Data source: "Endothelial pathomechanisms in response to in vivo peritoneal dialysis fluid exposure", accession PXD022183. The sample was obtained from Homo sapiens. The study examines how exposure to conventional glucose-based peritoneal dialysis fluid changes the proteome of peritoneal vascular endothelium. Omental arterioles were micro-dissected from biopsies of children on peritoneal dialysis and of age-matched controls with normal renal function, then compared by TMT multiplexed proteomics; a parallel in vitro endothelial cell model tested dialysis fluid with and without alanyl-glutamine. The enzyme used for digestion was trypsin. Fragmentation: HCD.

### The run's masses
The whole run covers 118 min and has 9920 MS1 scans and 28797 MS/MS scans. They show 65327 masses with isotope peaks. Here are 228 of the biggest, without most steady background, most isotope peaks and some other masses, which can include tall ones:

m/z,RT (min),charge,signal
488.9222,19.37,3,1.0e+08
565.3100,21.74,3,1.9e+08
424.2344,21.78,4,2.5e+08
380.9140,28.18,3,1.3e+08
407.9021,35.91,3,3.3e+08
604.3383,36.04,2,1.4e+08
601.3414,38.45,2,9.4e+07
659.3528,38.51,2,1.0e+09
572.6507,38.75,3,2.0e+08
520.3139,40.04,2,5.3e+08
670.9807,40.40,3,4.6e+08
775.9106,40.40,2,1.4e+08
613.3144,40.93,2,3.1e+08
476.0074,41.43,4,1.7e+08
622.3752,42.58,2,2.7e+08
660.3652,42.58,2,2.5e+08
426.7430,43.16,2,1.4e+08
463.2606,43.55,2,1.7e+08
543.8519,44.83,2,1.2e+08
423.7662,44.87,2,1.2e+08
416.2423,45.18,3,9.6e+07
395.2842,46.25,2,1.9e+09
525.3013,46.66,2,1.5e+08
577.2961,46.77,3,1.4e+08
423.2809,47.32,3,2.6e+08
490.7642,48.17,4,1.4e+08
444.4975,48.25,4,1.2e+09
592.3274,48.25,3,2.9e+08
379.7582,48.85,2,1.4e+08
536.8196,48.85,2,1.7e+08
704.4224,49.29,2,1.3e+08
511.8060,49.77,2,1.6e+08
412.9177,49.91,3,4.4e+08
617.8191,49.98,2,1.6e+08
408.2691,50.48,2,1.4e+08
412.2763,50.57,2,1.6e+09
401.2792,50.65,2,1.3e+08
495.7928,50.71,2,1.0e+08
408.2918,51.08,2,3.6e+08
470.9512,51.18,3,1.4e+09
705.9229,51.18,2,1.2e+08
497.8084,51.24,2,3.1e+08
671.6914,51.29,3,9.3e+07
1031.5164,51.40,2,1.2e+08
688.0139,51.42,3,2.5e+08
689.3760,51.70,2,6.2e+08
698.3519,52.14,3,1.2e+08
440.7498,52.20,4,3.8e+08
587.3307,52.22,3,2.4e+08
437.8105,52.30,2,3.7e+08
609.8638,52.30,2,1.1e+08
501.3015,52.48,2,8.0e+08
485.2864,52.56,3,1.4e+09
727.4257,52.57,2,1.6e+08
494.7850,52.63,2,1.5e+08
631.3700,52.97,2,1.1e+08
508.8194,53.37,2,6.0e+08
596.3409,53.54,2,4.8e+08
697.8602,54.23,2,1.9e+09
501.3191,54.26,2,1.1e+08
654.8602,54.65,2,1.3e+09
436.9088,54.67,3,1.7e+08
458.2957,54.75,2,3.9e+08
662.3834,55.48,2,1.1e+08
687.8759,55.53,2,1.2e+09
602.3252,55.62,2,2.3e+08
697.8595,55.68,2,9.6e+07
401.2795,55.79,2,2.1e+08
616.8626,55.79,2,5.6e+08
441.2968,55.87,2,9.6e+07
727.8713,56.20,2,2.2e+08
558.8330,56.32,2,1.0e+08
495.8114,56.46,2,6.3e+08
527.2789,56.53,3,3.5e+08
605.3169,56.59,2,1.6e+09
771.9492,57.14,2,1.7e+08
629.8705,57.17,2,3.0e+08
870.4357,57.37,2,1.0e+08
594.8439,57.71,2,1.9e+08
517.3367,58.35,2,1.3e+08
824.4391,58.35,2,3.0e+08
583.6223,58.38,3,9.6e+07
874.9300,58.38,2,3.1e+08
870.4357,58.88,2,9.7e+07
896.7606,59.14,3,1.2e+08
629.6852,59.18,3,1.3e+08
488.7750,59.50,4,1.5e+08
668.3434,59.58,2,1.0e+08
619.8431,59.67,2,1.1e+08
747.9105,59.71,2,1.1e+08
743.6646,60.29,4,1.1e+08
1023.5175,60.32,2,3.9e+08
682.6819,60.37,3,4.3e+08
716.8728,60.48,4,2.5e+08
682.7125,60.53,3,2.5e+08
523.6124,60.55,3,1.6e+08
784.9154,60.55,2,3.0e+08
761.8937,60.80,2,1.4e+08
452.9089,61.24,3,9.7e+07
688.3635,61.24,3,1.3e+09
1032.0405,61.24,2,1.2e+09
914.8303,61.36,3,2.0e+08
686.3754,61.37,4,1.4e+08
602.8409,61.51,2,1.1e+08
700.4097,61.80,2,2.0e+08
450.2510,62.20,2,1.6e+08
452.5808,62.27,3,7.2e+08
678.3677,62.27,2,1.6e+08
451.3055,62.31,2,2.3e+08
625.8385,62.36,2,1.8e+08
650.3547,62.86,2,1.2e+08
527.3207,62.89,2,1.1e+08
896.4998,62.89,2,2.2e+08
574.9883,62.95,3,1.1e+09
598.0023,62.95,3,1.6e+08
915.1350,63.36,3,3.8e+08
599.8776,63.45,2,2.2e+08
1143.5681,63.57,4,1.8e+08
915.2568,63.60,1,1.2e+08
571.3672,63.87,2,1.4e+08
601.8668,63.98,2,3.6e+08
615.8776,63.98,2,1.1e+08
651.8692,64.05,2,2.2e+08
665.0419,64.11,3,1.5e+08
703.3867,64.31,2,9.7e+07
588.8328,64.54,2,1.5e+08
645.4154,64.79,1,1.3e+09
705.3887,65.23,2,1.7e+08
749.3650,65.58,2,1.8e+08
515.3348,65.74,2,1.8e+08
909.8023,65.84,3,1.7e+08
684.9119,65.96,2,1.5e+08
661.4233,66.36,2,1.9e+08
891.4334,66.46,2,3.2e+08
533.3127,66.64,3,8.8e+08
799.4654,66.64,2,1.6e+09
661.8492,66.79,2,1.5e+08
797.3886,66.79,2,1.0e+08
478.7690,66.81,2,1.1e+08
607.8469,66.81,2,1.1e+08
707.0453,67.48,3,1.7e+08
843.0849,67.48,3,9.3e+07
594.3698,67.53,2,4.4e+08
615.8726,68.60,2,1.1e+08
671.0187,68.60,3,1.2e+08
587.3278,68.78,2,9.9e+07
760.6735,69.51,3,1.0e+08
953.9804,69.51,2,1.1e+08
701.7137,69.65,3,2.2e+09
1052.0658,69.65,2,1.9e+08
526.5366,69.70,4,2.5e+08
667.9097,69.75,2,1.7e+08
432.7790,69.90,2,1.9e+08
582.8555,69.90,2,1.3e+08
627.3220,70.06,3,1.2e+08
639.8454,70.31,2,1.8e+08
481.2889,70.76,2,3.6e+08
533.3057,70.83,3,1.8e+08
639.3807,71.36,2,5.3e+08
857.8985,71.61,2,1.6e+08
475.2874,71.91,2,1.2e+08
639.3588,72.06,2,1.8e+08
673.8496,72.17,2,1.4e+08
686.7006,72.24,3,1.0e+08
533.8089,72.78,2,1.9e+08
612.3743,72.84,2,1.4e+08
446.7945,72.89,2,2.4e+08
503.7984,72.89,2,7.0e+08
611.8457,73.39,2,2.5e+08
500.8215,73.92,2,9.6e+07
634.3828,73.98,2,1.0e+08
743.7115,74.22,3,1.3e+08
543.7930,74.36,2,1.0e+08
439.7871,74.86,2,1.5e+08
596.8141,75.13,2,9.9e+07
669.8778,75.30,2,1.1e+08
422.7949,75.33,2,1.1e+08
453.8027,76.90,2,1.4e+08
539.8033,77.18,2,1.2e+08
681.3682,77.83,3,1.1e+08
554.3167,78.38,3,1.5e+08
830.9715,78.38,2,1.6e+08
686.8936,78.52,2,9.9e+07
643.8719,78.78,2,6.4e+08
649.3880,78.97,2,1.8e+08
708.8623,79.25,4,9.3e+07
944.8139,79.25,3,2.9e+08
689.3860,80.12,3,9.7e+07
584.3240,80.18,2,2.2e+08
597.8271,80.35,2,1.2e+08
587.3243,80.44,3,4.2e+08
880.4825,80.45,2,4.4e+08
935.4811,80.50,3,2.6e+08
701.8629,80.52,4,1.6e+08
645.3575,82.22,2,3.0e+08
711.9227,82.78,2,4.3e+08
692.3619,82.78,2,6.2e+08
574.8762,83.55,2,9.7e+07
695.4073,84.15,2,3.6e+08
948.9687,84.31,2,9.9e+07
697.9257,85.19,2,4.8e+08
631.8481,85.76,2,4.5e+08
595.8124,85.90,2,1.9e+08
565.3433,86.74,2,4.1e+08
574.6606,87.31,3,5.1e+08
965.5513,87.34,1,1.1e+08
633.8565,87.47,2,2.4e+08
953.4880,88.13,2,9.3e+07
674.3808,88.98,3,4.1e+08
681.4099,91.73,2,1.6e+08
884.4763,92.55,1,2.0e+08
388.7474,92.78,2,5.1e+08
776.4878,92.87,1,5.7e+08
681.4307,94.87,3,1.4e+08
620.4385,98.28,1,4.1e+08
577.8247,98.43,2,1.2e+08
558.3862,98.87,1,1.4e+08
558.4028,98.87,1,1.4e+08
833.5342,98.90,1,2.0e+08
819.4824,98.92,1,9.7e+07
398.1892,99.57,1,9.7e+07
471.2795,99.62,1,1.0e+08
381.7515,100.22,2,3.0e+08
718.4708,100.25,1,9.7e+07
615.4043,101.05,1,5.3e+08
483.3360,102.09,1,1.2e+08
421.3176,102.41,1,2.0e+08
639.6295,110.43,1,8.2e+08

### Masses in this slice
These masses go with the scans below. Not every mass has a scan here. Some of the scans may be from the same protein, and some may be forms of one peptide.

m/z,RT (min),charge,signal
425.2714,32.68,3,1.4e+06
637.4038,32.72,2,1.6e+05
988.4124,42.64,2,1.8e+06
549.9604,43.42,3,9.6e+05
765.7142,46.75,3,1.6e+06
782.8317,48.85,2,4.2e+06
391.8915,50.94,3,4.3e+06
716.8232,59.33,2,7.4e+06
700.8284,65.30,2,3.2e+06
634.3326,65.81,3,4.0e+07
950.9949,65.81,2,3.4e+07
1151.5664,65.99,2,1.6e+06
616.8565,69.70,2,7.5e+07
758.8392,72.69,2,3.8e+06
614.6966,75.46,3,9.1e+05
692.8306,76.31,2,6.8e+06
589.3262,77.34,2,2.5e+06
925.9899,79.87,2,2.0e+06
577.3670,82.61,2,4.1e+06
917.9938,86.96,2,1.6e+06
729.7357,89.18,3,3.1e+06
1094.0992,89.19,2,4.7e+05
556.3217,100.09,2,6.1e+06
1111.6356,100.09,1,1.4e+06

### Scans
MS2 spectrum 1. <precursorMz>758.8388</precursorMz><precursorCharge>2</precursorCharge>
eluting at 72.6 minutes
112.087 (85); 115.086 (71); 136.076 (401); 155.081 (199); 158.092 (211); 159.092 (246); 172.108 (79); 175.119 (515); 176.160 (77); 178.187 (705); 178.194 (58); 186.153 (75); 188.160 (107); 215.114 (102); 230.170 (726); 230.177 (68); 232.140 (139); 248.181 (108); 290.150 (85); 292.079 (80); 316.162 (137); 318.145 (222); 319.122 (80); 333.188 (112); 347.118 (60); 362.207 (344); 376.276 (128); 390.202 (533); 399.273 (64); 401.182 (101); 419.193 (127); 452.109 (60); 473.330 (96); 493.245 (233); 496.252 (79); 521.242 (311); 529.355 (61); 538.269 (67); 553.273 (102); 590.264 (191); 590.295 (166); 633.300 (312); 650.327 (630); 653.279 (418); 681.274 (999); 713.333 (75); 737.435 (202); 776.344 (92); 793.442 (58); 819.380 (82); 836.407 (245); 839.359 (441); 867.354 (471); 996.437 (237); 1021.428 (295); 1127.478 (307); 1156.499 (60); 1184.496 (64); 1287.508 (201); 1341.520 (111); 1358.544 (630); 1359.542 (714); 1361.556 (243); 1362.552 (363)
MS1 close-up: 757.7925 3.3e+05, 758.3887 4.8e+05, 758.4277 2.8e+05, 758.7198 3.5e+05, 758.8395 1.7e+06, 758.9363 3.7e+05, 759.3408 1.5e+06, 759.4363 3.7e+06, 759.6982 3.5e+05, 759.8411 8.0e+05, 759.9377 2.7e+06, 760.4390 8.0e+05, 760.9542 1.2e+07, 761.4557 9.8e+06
What it could be:
* [TMT6plex]-C[Carbamidomethyl]MC[Carbamidomethyl]WPGYTGR, near certain, 99%
From: Tenascin-X (TNXB, P22105)
Fragment ions: R-NH3 immonium 112.087, Y immonium 136.076, internal-PG 155.081, y1-NH3 158.092, W immonium 159.092, y1 175.119, y2-NH3 215.114, intact tag 230.170, y2 232.140, internal-MC[Carbamidomethyl] 292.079, y3-NH3 316.162, internal-PGY 318.145, internal-C[Carbamidomethyl]W-CO 319.122, y3 333.188, internal-C[Carbamidomethyl]W 347.118, a1 362.207, b1 390.202, internal-PGYT 419.193, a2 493.245, y4 496.252, b2 521.242, y5 553.273, y6-NH3 633.300, y6 650.327, a3 653.279, b3 681.274, y7-NH3 819.380, y7 836.407, a4 839.359, b4 867.354, y8 996.437, b6 1021.428, y9 1127.478, a7 1156.499, b7 1184.496

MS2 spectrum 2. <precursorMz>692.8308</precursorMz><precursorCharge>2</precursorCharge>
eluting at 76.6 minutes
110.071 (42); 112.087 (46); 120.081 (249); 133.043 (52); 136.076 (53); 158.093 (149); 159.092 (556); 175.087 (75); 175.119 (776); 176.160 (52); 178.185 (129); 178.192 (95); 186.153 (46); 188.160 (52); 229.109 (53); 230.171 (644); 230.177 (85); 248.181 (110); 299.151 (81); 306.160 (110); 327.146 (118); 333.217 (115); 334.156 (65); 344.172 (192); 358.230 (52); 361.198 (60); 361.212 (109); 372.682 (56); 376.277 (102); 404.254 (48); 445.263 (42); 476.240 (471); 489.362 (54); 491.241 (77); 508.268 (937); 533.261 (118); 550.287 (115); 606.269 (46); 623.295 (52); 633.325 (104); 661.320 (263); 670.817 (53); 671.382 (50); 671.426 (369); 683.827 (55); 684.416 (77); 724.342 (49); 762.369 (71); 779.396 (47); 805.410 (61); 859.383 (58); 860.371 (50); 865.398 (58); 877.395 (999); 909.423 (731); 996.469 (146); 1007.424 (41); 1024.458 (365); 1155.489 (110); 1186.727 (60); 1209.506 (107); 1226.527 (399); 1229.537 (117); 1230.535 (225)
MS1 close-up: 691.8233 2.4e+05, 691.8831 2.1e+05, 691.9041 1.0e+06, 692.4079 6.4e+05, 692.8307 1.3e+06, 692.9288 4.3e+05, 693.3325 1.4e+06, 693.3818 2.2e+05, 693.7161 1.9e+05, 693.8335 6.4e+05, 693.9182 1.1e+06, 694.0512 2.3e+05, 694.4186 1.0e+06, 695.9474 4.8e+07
What it could be:
* [TMT6plex]-MDGQTDFWR, near certain, 99%
From: Tenascin-X (TNXB, P22105)
Fragment ions: R-NH3 immonium 112.087, F immonium 120.081, y1-NH3 158.093, W immonium 159.092, y1 175.119, intact tag 230.171, internal-FW-CO 306.160, a1 333.217, internal-FW 334.156, y2-NH3 344.172, y2 361.198, b1 361.212, b2 476.240, y3-NH3 491.241, y3 508.268, b3 533.261, y4-NH3 606.269, y4 623.295, a4 633.325, b4 661.320, prec-H2O++ 683.827, y5 724.342, b5 762.369, b6-H2O 859.383, b6-NH3 860.371, b6 877.395, y7 909.423, a7 996.469, b7 1024.458

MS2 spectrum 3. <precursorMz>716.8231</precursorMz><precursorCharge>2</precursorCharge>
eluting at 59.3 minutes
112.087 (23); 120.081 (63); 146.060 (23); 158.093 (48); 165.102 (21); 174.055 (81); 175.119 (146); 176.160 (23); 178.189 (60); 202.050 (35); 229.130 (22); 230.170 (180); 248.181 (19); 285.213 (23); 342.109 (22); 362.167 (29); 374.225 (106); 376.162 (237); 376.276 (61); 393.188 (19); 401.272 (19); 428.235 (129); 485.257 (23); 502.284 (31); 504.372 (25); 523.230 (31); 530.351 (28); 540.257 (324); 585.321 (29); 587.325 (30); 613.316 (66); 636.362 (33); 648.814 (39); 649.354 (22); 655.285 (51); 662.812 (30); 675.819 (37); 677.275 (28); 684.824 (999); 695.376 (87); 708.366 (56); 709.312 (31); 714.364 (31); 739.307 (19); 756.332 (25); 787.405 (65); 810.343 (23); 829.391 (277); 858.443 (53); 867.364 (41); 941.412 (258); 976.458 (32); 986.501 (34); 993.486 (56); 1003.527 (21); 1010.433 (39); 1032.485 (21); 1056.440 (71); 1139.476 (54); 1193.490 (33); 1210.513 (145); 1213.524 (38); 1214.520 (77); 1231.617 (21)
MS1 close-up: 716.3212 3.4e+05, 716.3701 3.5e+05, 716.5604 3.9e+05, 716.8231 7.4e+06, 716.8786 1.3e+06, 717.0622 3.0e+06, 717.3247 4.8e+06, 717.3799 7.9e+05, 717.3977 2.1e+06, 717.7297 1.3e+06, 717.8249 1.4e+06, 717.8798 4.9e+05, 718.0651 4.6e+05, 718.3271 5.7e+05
What it could be:
* [TMT6plex]-M[Oxidation]DGQTDFW[Dioxidation]R, very likely, 90%
From: Tenascin-X (TNXB, P22105)
Fragment ions: R-NH3 immonium 112.087, F immonium 120.081, y1-NH3 158.093, y1 175.119, intact tag 230.170, y2-NH3 376.162, y2 393.188, b2-CH4SO 428.235, b3-CH4SO 485.257, y3-NH3 523.230, y3 540.257, b4-CH4SO 613.316, y4 655.285, prec-CH4SO++ 684.824, b5-CH4SO 714.364, y5-NH3 739.307, y5 756.332, b6-CH4SO 829.391, y6-NH3 867.364, y7 941.412, b7-CH4SO 976.458, y8 1056.440

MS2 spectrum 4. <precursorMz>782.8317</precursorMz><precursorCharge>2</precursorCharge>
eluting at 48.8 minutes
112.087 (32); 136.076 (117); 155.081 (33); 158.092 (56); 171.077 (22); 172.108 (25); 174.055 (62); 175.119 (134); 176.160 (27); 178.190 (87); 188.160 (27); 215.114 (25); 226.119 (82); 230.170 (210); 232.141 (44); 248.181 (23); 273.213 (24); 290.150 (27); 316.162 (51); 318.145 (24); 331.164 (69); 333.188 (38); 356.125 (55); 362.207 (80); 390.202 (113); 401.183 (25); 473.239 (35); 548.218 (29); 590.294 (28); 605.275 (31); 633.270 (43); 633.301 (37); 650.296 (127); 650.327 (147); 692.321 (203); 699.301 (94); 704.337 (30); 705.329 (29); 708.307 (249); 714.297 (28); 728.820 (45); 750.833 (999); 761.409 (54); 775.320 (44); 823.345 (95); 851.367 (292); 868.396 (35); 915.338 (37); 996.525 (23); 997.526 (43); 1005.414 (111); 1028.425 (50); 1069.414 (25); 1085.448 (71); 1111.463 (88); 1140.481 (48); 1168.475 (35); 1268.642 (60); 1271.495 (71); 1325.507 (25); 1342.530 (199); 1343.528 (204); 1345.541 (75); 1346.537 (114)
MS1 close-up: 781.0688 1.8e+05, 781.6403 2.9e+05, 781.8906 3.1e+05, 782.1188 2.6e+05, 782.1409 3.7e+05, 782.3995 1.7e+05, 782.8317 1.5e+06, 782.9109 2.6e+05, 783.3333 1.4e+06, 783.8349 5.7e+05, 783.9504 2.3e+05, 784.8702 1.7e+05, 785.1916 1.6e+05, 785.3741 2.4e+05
Against scan 1, this peptide measures about 47.99 Da heavier. Recurring here: that scan's b1, y1, y2, y3 and y6. Shifted by that mass: scan 1's b4 to 915.338, b6 to 1069.414.
What it could be:
* [TMT6plex]-C[Carbamidomethyl]M[Oxidation]C[Carbamidomethyl]W[Dioxidation]PGYTGR, very likely, 90%
From: Tenascin-X (TNXB, P22105)
Fragment ions: R-NH3 immonium 112.087, Y immonium 136.076, y1-NH3 158.092, y1 175.119, y2-NH3 215.114, intact tag 230.170, y2 232.141, y3-NH3 316.162, internal-PGY 318.145, y3 333.188, a1 362.207, b1 390.202, b2-CH4SO 473.239, b3-CH4SO 633.270, y6-NH3 633.301, y6 650.327, prec-CH4SO++ 750.833, y7-NH3 851.367, y7 868.396, b4 915.338, b6-CH4SO 1005.414, y8 1028.425, b6 1069.414, y9-CH4SO 1111.463, b7-CH4SO 1168.475

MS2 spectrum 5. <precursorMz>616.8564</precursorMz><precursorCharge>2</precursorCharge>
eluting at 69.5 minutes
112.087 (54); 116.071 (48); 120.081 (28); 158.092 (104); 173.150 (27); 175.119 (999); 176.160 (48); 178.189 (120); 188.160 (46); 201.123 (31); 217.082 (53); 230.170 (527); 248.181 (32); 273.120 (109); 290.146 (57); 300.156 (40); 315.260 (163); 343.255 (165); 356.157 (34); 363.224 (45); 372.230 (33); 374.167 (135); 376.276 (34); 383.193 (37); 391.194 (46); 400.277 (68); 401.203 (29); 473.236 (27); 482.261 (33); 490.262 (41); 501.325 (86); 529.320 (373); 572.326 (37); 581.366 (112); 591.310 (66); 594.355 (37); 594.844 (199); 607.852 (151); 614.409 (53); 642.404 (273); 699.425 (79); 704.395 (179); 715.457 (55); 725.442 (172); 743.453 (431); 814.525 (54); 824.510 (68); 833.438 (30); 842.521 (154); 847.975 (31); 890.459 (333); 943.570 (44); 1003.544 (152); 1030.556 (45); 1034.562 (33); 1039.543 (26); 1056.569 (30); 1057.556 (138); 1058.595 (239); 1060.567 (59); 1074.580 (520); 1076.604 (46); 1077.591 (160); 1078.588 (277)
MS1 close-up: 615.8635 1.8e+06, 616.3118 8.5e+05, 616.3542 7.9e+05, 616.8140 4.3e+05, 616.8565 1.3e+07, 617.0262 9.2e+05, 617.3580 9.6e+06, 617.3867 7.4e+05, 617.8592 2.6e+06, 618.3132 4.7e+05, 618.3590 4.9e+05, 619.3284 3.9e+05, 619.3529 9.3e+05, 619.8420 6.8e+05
What it could be:
* [TMT6plex]-LGELTVTDR, near certain, 99%
From: Tenascin-X (TNXB, P22105)
Fragment ions: R-NH3 immonium 112.087, y1-NH3 158.092, y1 175.119, internal-TV 201.123, internal-TD 217.082, intact tag 230.170, y2-NH3 273.120, y2 290.146, internal-GEL 300.156, a1 315.260, b1 343.255, y3-NH3 374.167, y3 391.194, b2 400.277, internal-GELT 401.203, y4-NH3 473.236, y4 490.262, a3 501.325, b3 529.320, y5 591.310, prec-H2O++ 607.852, a4 614.409, b4 642.404, y6 704.395, a5 715.457, b5-H2O 725.442, b5 743.453, a6 814.525, b6-H2O 824.510, y7 833.438, b6 842.521, y8 890.459, b7 943.570, b8 1058.595

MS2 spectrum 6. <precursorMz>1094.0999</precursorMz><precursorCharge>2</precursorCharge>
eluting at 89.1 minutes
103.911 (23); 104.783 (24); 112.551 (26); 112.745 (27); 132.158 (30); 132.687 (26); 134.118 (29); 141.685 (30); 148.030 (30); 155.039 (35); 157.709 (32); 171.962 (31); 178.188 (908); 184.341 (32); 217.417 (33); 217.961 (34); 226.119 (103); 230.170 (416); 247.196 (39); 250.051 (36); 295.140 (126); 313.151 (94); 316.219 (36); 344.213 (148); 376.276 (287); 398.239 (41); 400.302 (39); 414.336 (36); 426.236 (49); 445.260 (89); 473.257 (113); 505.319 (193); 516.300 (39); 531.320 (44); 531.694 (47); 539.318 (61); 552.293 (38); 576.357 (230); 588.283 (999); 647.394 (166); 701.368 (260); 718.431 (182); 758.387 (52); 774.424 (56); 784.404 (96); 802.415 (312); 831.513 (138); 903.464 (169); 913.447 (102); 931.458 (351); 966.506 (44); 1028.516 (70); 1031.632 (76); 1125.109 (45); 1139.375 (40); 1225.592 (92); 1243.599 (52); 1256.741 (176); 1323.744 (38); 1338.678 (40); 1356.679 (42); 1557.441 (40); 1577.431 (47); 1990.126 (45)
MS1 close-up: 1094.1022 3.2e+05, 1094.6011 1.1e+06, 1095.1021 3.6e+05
What it could be:
* [TMT6plex]-NEDITEPQSILAAAEK[TMT6plex], near certain, 99%
From: Glutathione S-transferase kappa 1 (GSTK1, Q9Y2Q3)
Fragment ions: internal-PQ 226.119, intact tag 230.170, internal-PQS-H2O 295.140, internal-PQS 313.151, a1 316.219, b1 344.213, y1 376.276, internal-PQSI 426.236, a2 445.260, b2 473.257, y2 505.319, internal-PQSIL 539.318, y3 576.357, b3 588.283, y4 647.394, b4 701.368, y5 718.431, a5 774.424, b5-H2O 784.404, b5 802.415, y6 831.513, a6 903.464, b6-H2O 913.447, b6 931.458, b7 1028.516, y8 1031.632, b9-H2O 1225.592, b9 1243.599, y10 1256.741, b10-H2O 1338.678, b10 1356.679

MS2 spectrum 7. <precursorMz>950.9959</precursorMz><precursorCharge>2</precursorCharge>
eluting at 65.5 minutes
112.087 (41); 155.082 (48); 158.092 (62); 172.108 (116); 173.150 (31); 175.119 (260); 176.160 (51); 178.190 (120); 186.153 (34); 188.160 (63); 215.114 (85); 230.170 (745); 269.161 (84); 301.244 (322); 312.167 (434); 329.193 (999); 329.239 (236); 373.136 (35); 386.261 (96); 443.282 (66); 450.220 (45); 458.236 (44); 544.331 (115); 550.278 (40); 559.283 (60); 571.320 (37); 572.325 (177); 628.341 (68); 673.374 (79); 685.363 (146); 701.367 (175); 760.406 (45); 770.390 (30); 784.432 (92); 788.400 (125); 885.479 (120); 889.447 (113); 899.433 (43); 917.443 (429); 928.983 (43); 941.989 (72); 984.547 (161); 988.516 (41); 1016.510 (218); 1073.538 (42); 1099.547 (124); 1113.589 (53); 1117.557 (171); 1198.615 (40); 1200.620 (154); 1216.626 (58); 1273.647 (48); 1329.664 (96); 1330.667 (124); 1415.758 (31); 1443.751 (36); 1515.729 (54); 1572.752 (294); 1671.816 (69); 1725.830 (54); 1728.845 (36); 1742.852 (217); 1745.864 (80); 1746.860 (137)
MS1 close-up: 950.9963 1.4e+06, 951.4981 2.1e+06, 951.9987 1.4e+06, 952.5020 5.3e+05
What it could be:
* [TMT6plex]-VGGEESEVTVGGLEPGR, near certain, 99%
From: Tenascin-X (TNXB, P22105)
Fragment ions: R-NH3 immonium 112.087, internal-PG 155.082, y1-NH3 158.092, y1 175.119, y2-NH3 215.114, intact tag 230.170, a1 301.244, y3-NH3 312.167, y3 329.193, b1 329.239, internal-GGEE 373.136, b2 386.261, b3 443.282, y4 458.236, a4 544.331, y5 571.320, b4 572.325, y6 628.341, a5 673.374, y7 685.363, b5 701.367, a6 760.406, b6-H2O 770.390, y8 784.432, b6 788.400, y9 885.479, a7 889.447, b7-H2O 899.433, b7 917.443, prec-H2O++ 941.989, y10 984.547, a8 988.516, b8 1016.510, b9-H2O 1099.547, y11 1113.589, b9 1117.557, b10-H2O 1198.615, y12 1200.620, b10 1216.626, b11 1273.647, y13 1329.664, b12 1330.667, a13 1415.758, b13 1443.751, y15 1515.729, y16 1572.752

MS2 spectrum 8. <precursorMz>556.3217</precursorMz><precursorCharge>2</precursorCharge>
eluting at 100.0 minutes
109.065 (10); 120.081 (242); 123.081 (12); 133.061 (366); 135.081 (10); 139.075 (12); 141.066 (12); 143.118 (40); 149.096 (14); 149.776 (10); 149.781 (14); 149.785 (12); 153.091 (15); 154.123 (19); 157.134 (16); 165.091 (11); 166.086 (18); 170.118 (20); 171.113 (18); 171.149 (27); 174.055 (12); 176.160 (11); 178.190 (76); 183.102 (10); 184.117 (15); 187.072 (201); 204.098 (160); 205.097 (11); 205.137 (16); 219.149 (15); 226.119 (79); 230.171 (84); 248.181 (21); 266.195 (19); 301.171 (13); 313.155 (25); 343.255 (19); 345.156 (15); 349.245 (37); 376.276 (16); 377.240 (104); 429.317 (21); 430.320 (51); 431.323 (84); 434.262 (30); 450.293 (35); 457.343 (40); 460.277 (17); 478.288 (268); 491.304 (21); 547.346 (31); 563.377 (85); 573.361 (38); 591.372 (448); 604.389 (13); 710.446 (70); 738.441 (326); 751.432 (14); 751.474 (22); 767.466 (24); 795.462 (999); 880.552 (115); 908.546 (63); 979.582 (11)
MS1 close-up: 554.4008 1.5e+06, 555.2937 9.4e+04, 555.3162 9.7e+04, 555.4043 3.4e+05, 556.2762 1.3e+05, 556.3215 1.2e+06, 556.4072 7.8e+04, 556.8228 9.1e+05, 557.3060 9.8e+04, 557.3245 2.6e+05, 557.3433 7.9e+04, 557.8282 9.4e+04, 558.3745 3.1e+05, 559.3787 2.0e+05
What it could be:
* [TMT6plex]-FTLFGIAN, near certain, 99%
From: Tenascin-X (TNXB, P22105)
Fragment ions: F immonium 120.081, y1 133.061, internal-GI-CO 143.118, internal-GI 171.113, y2-NH3 187.072, y2 204.098, internal-FG 205.097, intact tag 230.171, a1 349.245, b1 377.240, a2 450.293, b2-H2O 460.277, b2 478.288, a3 563.377, b3-H2O 573.361, b3 591.372, a4 710.446, b4 738.441, a5 767.466, b5 795.462, a6 880.552, b6 908.546, b7 979.582

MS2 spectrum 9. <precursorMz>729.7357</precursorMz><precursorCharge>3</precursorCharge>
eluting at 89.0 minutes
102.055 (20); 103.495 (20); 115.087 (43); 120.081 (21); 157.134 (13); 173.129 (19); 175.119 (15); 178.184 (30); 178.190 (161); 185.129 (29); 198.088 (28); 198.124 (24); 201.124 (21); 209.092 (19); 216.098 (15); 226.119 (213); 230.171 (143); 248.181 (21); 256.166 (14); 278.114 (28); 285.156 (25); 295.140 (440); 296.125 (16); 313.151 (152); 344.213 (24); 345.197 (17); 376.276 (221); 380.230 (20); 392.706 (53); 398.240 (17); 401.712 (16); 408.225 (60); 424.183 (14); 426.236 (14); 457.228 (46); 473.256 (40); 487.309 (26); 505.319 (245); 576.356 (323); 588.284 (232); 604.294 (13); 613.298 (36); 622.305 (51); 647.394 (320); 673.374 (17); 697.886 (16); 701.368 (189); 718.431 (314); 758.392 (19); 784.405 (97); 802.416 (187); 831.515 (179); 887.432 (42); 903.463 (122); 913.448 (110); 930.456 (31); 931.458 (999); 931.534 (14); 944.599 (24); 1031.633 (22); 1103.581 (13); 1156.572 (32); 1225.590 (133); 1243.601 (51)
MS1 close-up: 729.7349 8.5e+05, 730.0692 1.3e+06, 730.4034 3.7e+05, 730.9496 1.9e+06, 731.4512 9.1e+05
The same neutral mass as scan 6, in a different charge state and at about the same time. Recurring here: scan 6's b9, y1, y2, y3, y4, y5, y6 and y8.
What it could be:
* [TMT6plex]-NEDITEPQSILAAAEK[TMT6plex], near certain, 99%
From: Glutathione S-transferase kappa 1 (GSTK1, Q9Y2Q3)
Fragment ions: E immonium 102.055, internal-LA-CO 157.134, internal-SI-CO 173.129, internal-LA 185.129, internal-QS-H2O 198.088, internal-PQ-CO 198.124, internal-SI 201.124, internal-QS 216.098, internal-PQ 226.119, intact tag 230.171, internal-LAA 256.166, internal-PQS-H2O 295.140, internal-PQS 313.151, b1 344.213, y1 376.276, internal-PQSI 426.236, b2 473.256, y2-H2O 487.309, y2 505.319, y3 576.356, b3 588.284, y4 647.394, a4 673.374, b4 701.368, y5 718.431, b5-H2O 784.405, b5 802.416, y6 831.515, a6 903.463, b6-H2O 913.448, b6 931.458, y7 944.599, y8 1031.633, b8 1156.572, b9-H2O 1225.590, b9 1243.601

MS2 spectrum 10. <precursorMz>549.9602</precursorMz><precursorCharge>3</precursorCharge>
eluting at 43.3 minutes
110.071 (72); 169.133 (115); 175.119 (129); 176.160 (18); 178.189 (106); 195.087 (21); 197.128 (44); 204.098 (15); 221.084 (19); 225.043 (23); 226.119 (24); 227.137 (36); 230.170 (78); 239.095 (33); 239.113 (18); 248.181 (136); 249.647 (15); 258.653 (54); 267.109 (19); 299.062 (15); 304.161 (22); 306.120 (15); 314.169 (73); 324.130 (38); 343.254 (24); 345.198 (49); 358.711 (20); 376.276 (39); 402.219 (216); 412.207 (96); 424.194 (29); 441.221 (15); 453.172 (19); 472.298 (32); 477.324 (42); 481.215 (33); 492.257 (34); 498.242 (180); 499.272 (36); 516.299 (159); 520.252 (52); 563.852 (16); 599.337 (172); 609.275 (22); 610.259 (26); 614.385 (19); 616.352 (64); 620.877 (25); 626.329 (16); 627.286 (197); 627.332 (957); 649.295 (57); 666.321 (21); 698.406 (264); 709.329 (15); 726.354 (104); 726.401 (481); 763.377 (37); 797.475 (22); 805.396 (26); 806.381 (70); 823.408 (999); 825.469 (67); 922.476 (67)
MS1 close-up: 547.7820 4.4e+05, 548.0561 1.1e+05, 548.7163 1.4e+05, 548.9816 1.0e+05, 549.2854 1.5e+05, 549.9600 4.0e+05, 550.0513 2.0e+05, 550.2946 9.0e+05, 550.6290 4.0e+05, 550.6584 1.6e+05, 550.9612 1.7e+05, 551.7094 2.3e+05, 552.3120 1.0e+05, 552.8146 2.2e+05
What it could be:
* [TMT6plex]-DGPQVVPVEGHER, near certain, 99%
From: Tenascin-X (TNXB, P22105)
Fragment ions: H immonium 110.071, internal-VP-CO 169.133, y1 175.119, internal-GH 195.087, internal-VP 197.128, internal-PQ 226.119, intact tag 230.170, internal-HE-CO 239.113, internal-HE 267.109, y2 304.161, internal-EGH-H2O 306.120, internal-EGH 324.130, b1 345.198, b2 402.219, y7++ 412.207, y3-NH3 424.194, y3 441.221, internal-EGHE 453.172, y4-NH3 481.215, y4 498.242, b3 499.272, internal-PVEGH 520.252, a4 599.337, y5-H2O 609.275, y5-NH3 610.259, y5 627.286, b4 627.332, internal-PVEGHE 649.295, a5 698.406, y6-NH3 709.329, y6 726.354, b5 726.401, a6 797.475, y7-H2O 805.396, y7-NH3 806.381, y7 823.408, b6 825.469, y8 922.476

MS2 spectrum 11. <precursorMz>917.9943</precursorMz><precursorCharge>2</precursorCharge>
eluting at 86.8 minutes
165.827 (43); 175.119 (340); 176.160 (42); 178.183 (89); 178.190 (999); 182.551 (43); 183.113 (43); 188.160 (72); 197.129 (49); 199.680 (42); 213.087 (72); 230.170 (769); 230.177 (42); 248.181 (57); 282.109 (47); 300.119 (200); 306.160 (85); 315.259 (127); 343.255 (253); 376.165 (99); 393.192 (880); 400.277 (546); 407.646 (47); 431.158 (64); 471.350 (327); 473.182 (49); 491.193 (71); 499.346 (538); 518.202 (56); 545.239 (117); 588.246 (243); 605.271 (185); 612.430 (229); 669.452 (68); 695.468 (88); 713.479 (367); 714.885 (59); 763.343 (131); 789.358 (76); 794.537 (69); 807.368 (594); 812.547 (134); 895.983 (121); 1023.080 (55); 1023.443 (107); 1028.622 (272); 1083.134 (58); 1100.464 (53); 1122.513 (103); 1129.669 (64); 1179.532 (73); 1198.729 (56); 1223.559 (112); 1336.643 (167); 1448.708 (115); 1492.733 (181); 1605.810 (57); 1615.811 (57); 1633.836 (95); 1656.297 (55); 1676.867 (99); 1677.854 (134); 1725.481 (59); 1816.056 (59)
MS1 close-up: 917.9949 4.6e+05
What it could be:
* [TMT6plex]-LGVLTVTDTTPDSMR, near certain, 99%
From: Tenascin-X (TNXB, P22105) (or a close relative)
Fragment ions: y1 175.119, internal-PD 213.087, intact tag 230.170, internal-PDS-H2O 282.109, internal-PDS 300.119, y2 306.160, a1 315.259, b1 343.255, y3-NH3 376.165, y3 393.192, b2 400.277, internal-PDSM 431.158, a3 471.350, y4-NH3 491.193, b3 499.346, y5-NH3 588.246, y5 605.271, b4 612.430, b5-H2O 695.468, b5 713.479, y7-H2O 789.358, b6-H2O 794.537, y7 807.368, b6 812.547, y9 1023.443, b8 1028.622, y10 1122.513, b9 1129.669, y11 1223.559, y12 1336.643, y14 1492.733

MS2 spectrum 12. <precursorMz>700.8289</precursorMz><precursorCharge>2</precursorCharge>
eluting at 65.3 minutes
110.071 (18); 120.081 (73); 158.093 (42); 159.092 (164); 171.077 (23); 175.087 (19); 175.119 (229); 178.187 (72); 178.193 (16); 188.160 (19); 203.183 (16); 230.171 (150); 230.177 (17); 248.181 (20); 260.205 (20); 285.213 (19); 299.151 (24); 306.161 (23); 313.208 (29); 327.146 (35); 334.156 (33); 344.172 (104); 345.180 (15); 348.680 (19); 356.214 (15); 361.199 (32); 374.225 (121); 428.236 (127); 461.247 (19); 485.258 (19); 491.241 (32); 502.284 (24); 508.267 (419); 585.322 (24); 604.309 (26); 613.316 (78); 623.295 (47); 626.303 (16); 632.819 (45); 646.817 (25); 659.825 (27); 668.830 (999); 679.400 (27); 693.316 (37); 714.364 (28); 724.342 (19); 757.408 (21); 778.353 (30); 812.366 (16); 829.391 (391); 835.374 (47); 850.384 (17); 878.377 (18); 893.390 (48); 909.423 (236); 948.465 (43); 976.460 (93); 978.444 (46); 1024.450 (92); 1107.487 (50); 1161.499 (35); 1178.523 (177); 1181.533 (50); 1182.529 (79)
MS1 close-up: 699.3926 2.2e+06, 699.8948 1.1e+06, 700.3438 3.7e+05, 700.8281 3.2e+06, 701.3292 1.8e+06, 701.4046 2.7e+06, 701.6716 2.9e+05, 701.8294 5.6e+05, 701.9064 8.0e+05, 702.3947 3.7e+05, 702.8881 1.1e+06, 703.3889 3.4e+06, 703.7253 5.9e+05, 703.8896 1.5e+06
Against scan 2, this peptide measures about 16.00 Da heavier. Recurring here: that scan's y1, y2, y3, y4, y5 and y7. Moved by the same mass: that scan's b6 to 893.390.
What it could be:
* [TMT6plex]-M[Oxidation]DGQTDFWR, near certain, 99%
From: Tenascin-X (TNXB, P22105)
Fragment ions: F immonium 120.081, y1-NH3 158.093, W immonium 159.092, y1 175.119, intact tag 230.171, y2-NH3 344.172, y2 361.199, b2-CH4SO 428.236, b3-CH4SO 485.258, y3-NH3 491.241, y3 508.267, b4-CH4SO 613.316, y4 623.295, prec-CH4SO++ 668.830, b5-CH4SO 714.364, y5 724.342, b6-CH4SO 829.391, y6-NH3 835.374, b6 893.390, y7 909.423, b7-CH4SO 976.460, y8 1024.450

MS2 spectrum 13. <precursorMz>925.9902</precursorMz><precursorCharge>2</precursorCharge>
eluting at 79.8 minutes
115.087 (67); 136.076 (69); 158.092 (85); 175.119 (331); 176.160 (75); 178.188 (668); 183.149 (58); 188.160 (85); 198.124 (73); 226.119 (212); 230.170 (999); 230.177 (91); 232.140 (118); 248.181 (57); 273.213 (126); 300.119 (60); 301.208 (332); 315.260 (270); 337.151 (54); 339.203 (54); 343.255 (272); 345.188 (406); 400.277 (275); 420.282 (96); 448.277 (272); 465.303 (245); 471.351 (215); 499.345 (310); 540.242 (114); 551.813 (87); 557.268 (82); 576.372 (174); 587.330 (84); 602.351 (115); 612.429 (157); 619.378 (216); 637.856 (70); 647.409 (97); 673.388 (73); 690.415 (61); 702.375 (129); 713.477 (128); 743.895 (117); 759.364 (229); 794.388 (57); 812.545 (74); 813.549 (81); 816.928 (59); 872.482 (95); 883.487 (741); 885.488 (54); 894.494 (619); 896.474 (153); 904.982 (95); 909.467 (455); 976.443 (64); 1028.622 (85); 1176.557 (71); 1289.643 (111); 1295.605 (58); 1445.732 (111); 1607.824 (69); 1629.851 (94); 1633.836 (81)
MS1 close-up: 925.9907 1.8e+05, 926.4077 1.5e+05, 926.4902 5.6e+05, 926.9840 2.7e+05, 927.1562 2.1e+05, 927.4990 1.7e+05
Relative to scan 11, the neutral mass is about 15.99 Da heavier. Recurring here: scan 11's b1, b2, b3, b4, b5, b6, b8 and y1.
What it could be:
* [TMT6plex]-LGVLTVTDTTPDSM[Oxidation]R, near certain, 99%
From: Tenascin-X (TNXB, P22105) (or a close relative)
Fragment ions: y1-NH3 158.092, y1 175.119, intact tag 230.170, a1 315.260, b1 343.255, y3-CH4SO 345.188, b2 400.277, a3 471.351, b3 499.345, y5-CH4SO 557.268, b4 612.429, b5 713.477, y7-CH4SO 759.364, b6 812.545, b8 1028.622

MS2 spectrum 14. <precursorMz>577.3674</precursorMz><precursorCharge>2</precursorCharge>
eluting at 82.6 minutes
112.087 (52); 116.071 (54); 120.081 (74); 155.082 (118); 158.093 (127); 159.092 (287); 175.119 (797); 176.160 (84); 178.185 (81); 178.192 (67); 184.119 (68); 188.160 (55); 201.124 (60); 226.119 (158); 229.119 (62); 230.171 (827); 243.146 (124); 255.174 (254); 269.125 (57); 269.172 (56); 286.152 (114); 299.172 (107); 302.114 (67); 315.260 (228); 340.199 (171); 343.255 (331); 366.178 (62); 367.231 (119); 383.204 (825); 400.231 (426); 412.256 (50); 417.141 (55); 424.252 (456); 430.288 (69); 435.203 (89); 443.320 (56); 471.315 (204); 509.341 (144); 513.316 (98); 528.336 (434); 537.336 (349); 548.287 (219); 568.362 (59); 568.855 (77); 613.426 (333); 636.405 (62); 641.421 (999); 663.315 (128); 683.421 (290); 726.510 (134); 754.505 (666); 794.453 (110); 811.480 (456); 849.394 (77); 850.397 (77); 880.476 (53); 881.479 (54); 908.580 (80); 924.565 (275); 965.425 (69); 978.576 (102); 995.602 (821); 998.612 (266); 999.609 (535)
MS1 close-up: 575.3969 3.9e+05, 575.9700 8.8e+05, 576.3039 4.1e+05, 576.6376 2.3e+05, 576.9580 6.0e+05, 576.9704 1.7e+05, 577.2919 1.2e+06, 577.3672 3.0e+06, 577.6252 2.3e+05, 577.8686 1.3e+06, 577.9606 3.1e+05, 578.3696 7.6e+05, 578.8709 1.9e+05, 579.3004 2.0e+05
What it could be:
* [TMT6plex]-LQGLIPGAR, near certain, 99%
From: Tenascin-X (TNXB, P22105)
Fragment ions: R-NH3 immonium 112.087, internal-PG 155.082, y1-NH3 158.093, y1 175.119, internal-PGA 226.119, intact tag 230.171, y3-NH3 286.152, internal-QGL 299.172, a1 315.260, b1 343.255, y4-NH3 383.204, y4 400.231, internal-QGLI 412.256, a2 443.320, b2 471.315, y5 513.316, b3 528.336, prec-H2O++ 568.362, prec-NH3++ 568.855, a4 613.426, b4 641.421, y7 683.421, a5 726.510, b5 754.505, y8-NH3 794.453, y8 811.480, b7 908.580
Probable co-eluting peptide: [TMT6plex]-HGIVEDWDLMER [z=3] - b2 424.252, y3 435.203, b3 537.336, y4 548.287, b4 636.405, y5 663.315, y6 849.394, b6 880.476

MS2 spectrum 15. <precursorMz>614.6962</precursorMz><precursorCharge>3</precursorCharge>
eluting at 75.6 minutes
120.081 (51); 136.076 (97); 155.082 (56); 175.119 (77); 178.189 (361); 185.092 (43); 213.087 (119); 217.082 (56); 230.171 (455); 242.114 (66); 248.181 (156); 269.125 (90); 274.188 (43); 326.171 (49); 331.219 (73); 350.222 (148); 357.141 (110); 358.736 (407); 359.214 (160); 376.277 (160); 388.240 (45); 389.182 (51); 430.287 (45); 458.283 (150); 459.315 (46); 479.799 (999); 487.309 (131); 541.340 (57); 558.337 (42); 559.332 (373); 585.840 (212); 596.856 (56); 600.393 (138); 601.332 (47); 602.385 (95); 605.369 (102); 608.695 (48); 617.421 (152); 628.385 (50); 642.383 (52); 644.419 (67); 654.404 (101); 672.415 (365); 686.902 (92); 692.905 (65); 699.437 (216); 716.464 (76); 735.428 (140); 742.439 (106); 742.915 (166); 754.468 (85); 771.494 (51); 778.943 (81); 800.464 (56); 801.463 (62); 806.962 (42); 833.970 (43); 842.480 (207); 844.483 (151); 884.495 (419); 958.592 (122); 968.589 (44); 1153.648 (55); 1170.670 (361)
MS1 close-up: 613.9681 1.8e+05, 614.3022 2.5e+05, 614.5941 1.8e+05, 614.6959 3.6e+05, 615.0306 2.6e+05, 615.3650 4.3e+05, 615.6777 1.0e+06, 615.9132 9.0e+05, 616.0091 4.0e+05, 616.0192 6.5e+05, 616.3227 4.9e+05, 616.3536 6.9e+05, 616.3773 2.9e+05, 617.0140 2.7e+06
What it could be:
* [TMT6plex]-EVTIPDLEPSRK[TMT6plex], near certain, 99%
From: Tenascin-X (TNXB, P22105)
Fragment ions: internal-PS 185.092, internal-PD 213.087, intact tag 230.171, internal-IPD 326.171, a1 331.219, y4-NH3++ 350.222, y4++ 358.736, b1 359.214, y1 376.277, a2 430.287, b2 458.283, y6++ 479.799, b3 559.332, y8++ 585.840, y3-NH3 602.385, prec-H2O+++ 608.695, y9++ 642.383, a4 644.419, b4-H2O 654.404, b4 672.415, y10++ 692.905, y4-NH3 699.437, y4 716.464, y11++ 742.439, b6 884.495, y6 958.592, y8-NH3 1153.648, y8 1170.670

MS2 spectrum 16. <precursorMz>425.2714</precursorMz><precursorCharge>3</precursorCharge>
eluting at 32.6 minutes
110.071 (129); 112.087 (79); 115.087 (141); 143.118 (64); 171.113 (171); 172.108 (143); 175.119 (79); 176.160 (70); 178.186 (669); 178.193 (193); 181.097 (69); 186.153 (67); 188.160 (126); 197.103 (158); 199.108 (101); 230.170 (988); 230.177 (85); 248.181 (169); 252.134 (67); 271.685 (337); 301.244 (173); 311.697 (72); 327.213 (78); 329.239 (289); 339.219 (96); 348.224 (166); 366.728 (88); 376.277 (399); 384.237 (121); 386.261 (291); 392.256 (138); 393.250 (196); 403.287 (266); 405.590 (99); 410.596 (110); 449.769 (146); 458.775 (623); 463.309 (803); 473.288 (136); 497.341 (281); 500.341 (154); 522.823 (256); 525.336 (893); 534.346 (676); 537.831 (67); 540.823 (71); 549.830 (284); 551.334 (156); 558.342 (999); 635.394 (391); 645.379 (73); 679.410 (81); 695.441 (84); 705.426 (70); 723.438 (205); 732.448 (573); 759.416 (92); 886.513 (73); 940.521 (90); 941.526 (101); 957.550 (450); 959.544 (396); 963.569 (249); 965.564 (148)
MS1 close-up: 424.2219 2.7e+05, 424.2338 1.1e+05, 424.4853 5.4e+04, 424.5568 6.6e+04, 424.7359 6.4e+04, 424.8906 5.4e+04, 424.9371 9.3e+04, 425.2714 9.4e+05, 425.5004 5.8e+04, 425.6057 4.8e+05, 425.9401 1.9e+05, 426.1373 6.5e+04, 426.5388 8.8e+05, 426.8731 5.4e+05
What it could be:
* [TMT6plex]-VGRPTASK[TMT6plex], near certain, 99%
From: Nuclear ubiquitous casein and cyclin-dependent kinase substrate 1 (NUCKS1, Q9H1E3)
Fragment ions: R-NH3 immonium 112.087, intact tag 230.170, b3++ 271.685, a1 301.244, b4-NH3++ 311.697, b1 329.239, y5++ 366.728, y1 376.277, b2 386.261, b7++ 449.769, y2 463.309, y7++ 473.288, b3-NH3 525.336, y3 534.346, y4 635.394, b5-NH3 723.438, y5 732.448

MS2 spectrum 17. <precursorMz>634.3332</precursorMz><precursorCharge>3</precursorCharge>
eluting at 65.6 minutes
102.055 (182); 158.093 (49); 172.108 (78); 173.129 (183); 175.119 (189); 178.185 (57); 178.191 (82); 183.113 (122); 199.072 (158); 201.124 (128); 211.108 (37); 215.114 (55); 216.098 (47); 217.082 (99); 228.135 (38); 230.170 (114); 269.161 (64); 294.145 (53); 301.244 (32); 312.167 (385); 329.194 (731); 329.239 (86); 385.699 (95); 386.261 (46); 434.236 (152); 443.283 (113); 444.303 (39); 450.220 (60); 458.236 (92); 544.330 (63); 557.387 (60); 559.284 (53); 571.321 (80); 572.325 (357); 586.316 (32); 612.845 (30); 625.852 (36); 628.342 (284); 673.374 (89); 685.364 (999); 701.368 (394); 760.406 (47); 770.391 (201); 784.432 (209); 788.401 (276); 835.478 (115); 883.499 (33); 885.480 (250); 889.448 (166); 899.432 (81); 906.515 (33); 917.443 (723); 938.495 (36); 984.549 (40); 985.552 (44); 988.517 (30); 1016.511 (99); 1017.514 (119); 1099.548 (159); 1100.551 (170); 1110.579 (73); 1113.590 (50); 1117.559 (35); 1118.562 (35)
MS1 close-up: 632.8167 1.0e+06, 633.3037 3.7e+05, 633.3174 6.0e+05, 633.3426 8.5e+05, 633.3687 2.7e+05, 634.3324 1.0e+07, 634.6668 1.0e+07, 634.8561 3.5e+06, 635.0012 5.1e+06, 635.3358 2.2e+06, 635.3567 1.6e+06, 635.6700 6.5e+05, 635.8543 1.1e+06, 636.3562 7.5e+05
Same neutral mass as scan 7, in a different charge state and at about the same time. Shared peaks include that scan's y4, y5, y6, y7, y8, y9, y10 and y11.
What it could be:
* [TMT6plex]-VGGEESEVTVGGLEPGR, near certain, 99%
From: Tenascin-X (TNXB, P22105)
Fragment ions: E immonium 102.055, y1-NH3 158.093, internal-VT-CO 173.129, y1 175.119, internal-VT-H2O 183.113, internal-ES-H2O 199.072, internal-VT 201.124, y2-NH3 215.114, internal-ES 217.082, internal-GGL 228.135, intact tag 230.170, a1 301.244, y3-NH3 312.167, y3 329.194, b1 329.239, b2 386.261, y9-H2O++ 434.236, b3 443.283, y4 458.236, a4 544.330, y5 571.321, b4 572.325, y6 628.342, a5 673.374, y7 685.364, b5 701.368, a6 760.406, b6-H2O 770.391, y8 784.432, b6 788.401, y9 885.480, a7 889.448, b7-H2O 899.432, b7 917.443, y10 984.549, y10 13C 985.552, a8 988.517, b8 1016.511, b8 13C 1017.514, b9-H2O 1099.548, b9-H2O 13C 1100.551, y11 1113.590, b9 1117.559, b9 13C 1118.562

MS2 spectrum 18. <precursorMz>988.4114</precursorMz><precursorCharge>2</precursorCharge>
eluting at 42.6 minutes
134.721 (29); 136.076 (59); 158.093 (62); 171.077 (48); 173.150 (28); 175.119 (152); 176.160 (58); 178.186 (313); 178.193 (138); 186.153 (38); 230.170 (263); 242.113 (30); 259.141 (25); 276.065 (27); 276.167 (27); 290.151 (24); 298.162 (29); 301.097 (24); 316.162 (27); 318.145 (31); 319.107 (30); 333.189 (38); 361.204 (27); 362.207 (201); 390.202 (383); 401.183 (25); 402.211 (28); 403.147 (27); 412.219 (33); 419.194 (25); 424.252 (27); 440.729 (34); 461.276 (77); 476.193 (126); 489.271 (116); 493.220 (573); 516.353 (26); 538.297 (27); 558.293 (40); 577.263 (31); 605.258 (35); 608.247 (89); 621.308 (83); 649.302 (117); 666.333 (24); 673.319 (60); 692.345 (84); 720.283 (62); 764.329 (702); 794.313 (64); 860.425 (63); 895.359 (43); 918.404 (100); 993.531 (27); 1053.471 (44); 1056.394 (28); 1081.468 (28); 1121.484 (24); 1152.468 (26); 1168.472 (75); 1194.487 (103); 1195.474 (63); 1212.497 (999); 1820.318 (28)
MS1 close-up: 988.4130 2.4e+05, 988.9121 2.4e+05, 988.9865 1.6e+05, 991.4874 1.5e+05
What it could be:
* [TMT6plex]-C[Carbamidomethyl]VC[Carbamidomethyl]DPGYTGEDC[Carbamidomethyl]GTR, near certain, 99%
From: Tenascin-X (TNXB, P22105)
Fragment ions: Y immonium 136.076, y1-NH3 158.093, y1 175.119, intact tag 230.170, y2-NH3 259.141, internal-C[Carbamidomethyl]D 276.065, y2 276.167, internal-C[Carbamidomethyl]GT-H2O 301.097, y3-NH3 316.162, internal-PGY 318.145, internal-C[Carbamidomethyl]GT 319.107, y3 333.189, a1 362.207, b1 390.202, internal-TGED 403.147, internal-PGYT 419.194, a2 461.276, y4-NH3 476.193, b2 489.271, y4 493.220, internal-PGYTGE 605.258, y5 608.247, a3 621.308, b3 649.302, b4 764.329, y7 794.313, y8 895.359, b6 918.404, a7 1053.471, b7 1081.468, y11-H2O 1194.487, y11-NH3 1195.474, y11 1212.497

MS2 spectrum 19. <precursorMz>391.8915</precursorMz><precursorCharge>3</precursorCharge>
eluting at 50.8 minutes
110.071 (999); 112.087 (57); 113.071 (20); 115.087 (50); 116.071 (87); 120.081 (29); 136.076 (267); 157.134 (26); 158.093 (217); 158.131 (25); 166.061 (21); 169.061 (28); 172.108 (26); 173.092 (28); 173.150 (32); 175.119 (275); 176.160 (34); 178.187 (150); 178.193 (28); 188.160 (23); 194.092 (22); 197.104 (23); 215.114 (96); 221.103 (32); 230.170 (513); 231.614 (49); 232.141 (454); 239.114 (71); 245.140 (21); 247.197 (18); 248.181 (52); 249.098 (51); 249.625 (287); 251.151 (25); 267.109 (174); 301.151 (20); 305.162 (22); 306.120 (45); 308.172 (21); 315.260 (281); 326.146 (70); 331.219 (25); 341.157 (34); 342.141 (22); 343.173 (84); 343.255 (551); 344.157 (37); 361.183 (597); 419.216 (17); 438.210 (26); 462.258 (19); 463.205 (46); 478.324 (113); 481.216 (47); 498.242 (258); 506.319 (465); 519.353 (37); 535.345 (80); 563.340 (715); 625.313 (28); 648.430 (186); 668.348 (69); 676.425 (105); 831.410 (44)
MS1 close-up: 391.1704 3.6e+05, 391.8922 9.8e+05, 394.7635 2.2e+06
What it could be:
* [TMT6plex]-LYGLHEGR, near certain, 99%
From: Tenascin-X (TNXB, P22105)
Fragment ions: H immonium 110.071, R-NH3 immonium 112.087, Y immonium 136.076, y1-NH3 158.093, y1 175.119, y2-NH3 215.114, intact tag 230.170, y2 232.141, internal-HE-CO 239.114, internal-HE-H2O 249.098, y4++ 249.625, internal-LH 251.151, internal-HE 267.109, internal-GLH 308.172, a1 315.260, y3-H2O 343.173, b1 343.255, y3-NH3 344.157, y3 361.183, a2 478.324, y4-NH3 481.216, y4 498.242, b2 506.319, a3 535.345, b3 563.340, a4 648.430, y6 668.348, b4 676.425, y7 831.410

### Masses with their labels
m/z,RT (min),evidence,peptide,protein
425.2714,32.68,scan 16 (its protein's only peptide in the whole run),[TMT6plex]-VGRPTASK[TMT6plex],NUCKS1 (rests on one peptide)
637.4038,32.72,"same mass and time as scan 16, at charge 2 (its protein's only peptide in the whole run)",[TMT6plex]-VGRPTASK[TMT6plex],NUCKS1 (rests on one peptide)
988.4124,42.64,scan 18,[TMT6plex]-C[Carbamidomethyl]VC[Carbamidomethyl]DPGYTGEDC[Carbamidomethyl]GTR,TNXB
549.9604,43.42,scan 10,[TMT6plex]-DGPQVVPVEGHER,TNXB
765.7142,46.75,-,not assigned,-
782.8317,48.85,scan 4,[TMT6plex]-C[Carbamidomethyl]M[Oxidation]C[Carbamidomethyl]W[Dioxidation]PGYTGR,TNXB
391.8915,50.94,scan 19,[TMT6plex]-LYGLHEGR,TNXB
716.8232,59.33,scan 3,[TMT6plex]-M[Oxidation]DGQTDFW[Dioxidation]R,TNXB
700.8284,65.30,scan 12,[TMT6plex]-M[Oxidation]DGQTDFWR,TNXB
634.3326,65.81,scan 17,[TMT6plex]-VGGEESEVTVGGLEPGR,TNXB
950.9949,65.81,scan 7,[TMT6plex]-VGGEESEVTVGGLEPGR,TNXB
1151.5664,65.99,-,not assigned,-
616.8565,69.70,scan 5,[TMT6plex]-LGELTVTDR,TNXB
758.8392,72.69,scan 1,[TMT6plex]-C[Carbamidomethyl]MC[Carbamidomethyl]WPGYTGR,TNXB
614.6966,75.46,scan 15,[TMT6plex]-EVTIPDLEPSRK[TMT6plex],TNXB
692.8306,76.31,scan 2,[TMT6plex]-MDGQTDFWR,TNXB
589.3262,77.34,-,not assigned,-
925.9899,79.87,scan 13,[TMT6plex]-LGVLTVTDTTPDSM[Oxidation]R,TNXB (or a close relative)
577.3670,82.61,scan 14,[TMT6plex]-LQGLIPGAR,TNXB
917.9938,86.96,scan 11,[TMT6plex]-LGVLTVTDTTPDSMR,TNXB (or a close relative)
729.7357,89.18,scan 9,[TMT6plex]-NEDITEPQSILAAAEK[TMT6plex],GSTK1
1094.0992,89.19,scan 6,[TMT6plex]-NEDITEPQSILAAAEK[TMT6plex],GSTK1
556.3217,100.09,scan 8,[TMT6plex]-FTLFGIAN,TNXB
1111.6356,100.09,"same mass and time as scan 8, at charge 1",[TMT6plex]-FTLFGIAN,TNXB

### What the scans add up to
- Scans 1, 2, 3, 4, 5, 7, 8, 10, 11, 12, 13, 14, 15, 17, 18 and 19: 11 peptides of Tenascin-X (TNXB, P22105). These scans cover residues 326-340, 481-490, 1065-1073, 1225-1232, 1629-1640, 1712-1724, 2141-2157, 2163-2170, 3559-3573, 3812-3820 and 4076-4084 of its 4244 residues. 1 of the peptides could also come from a close relative.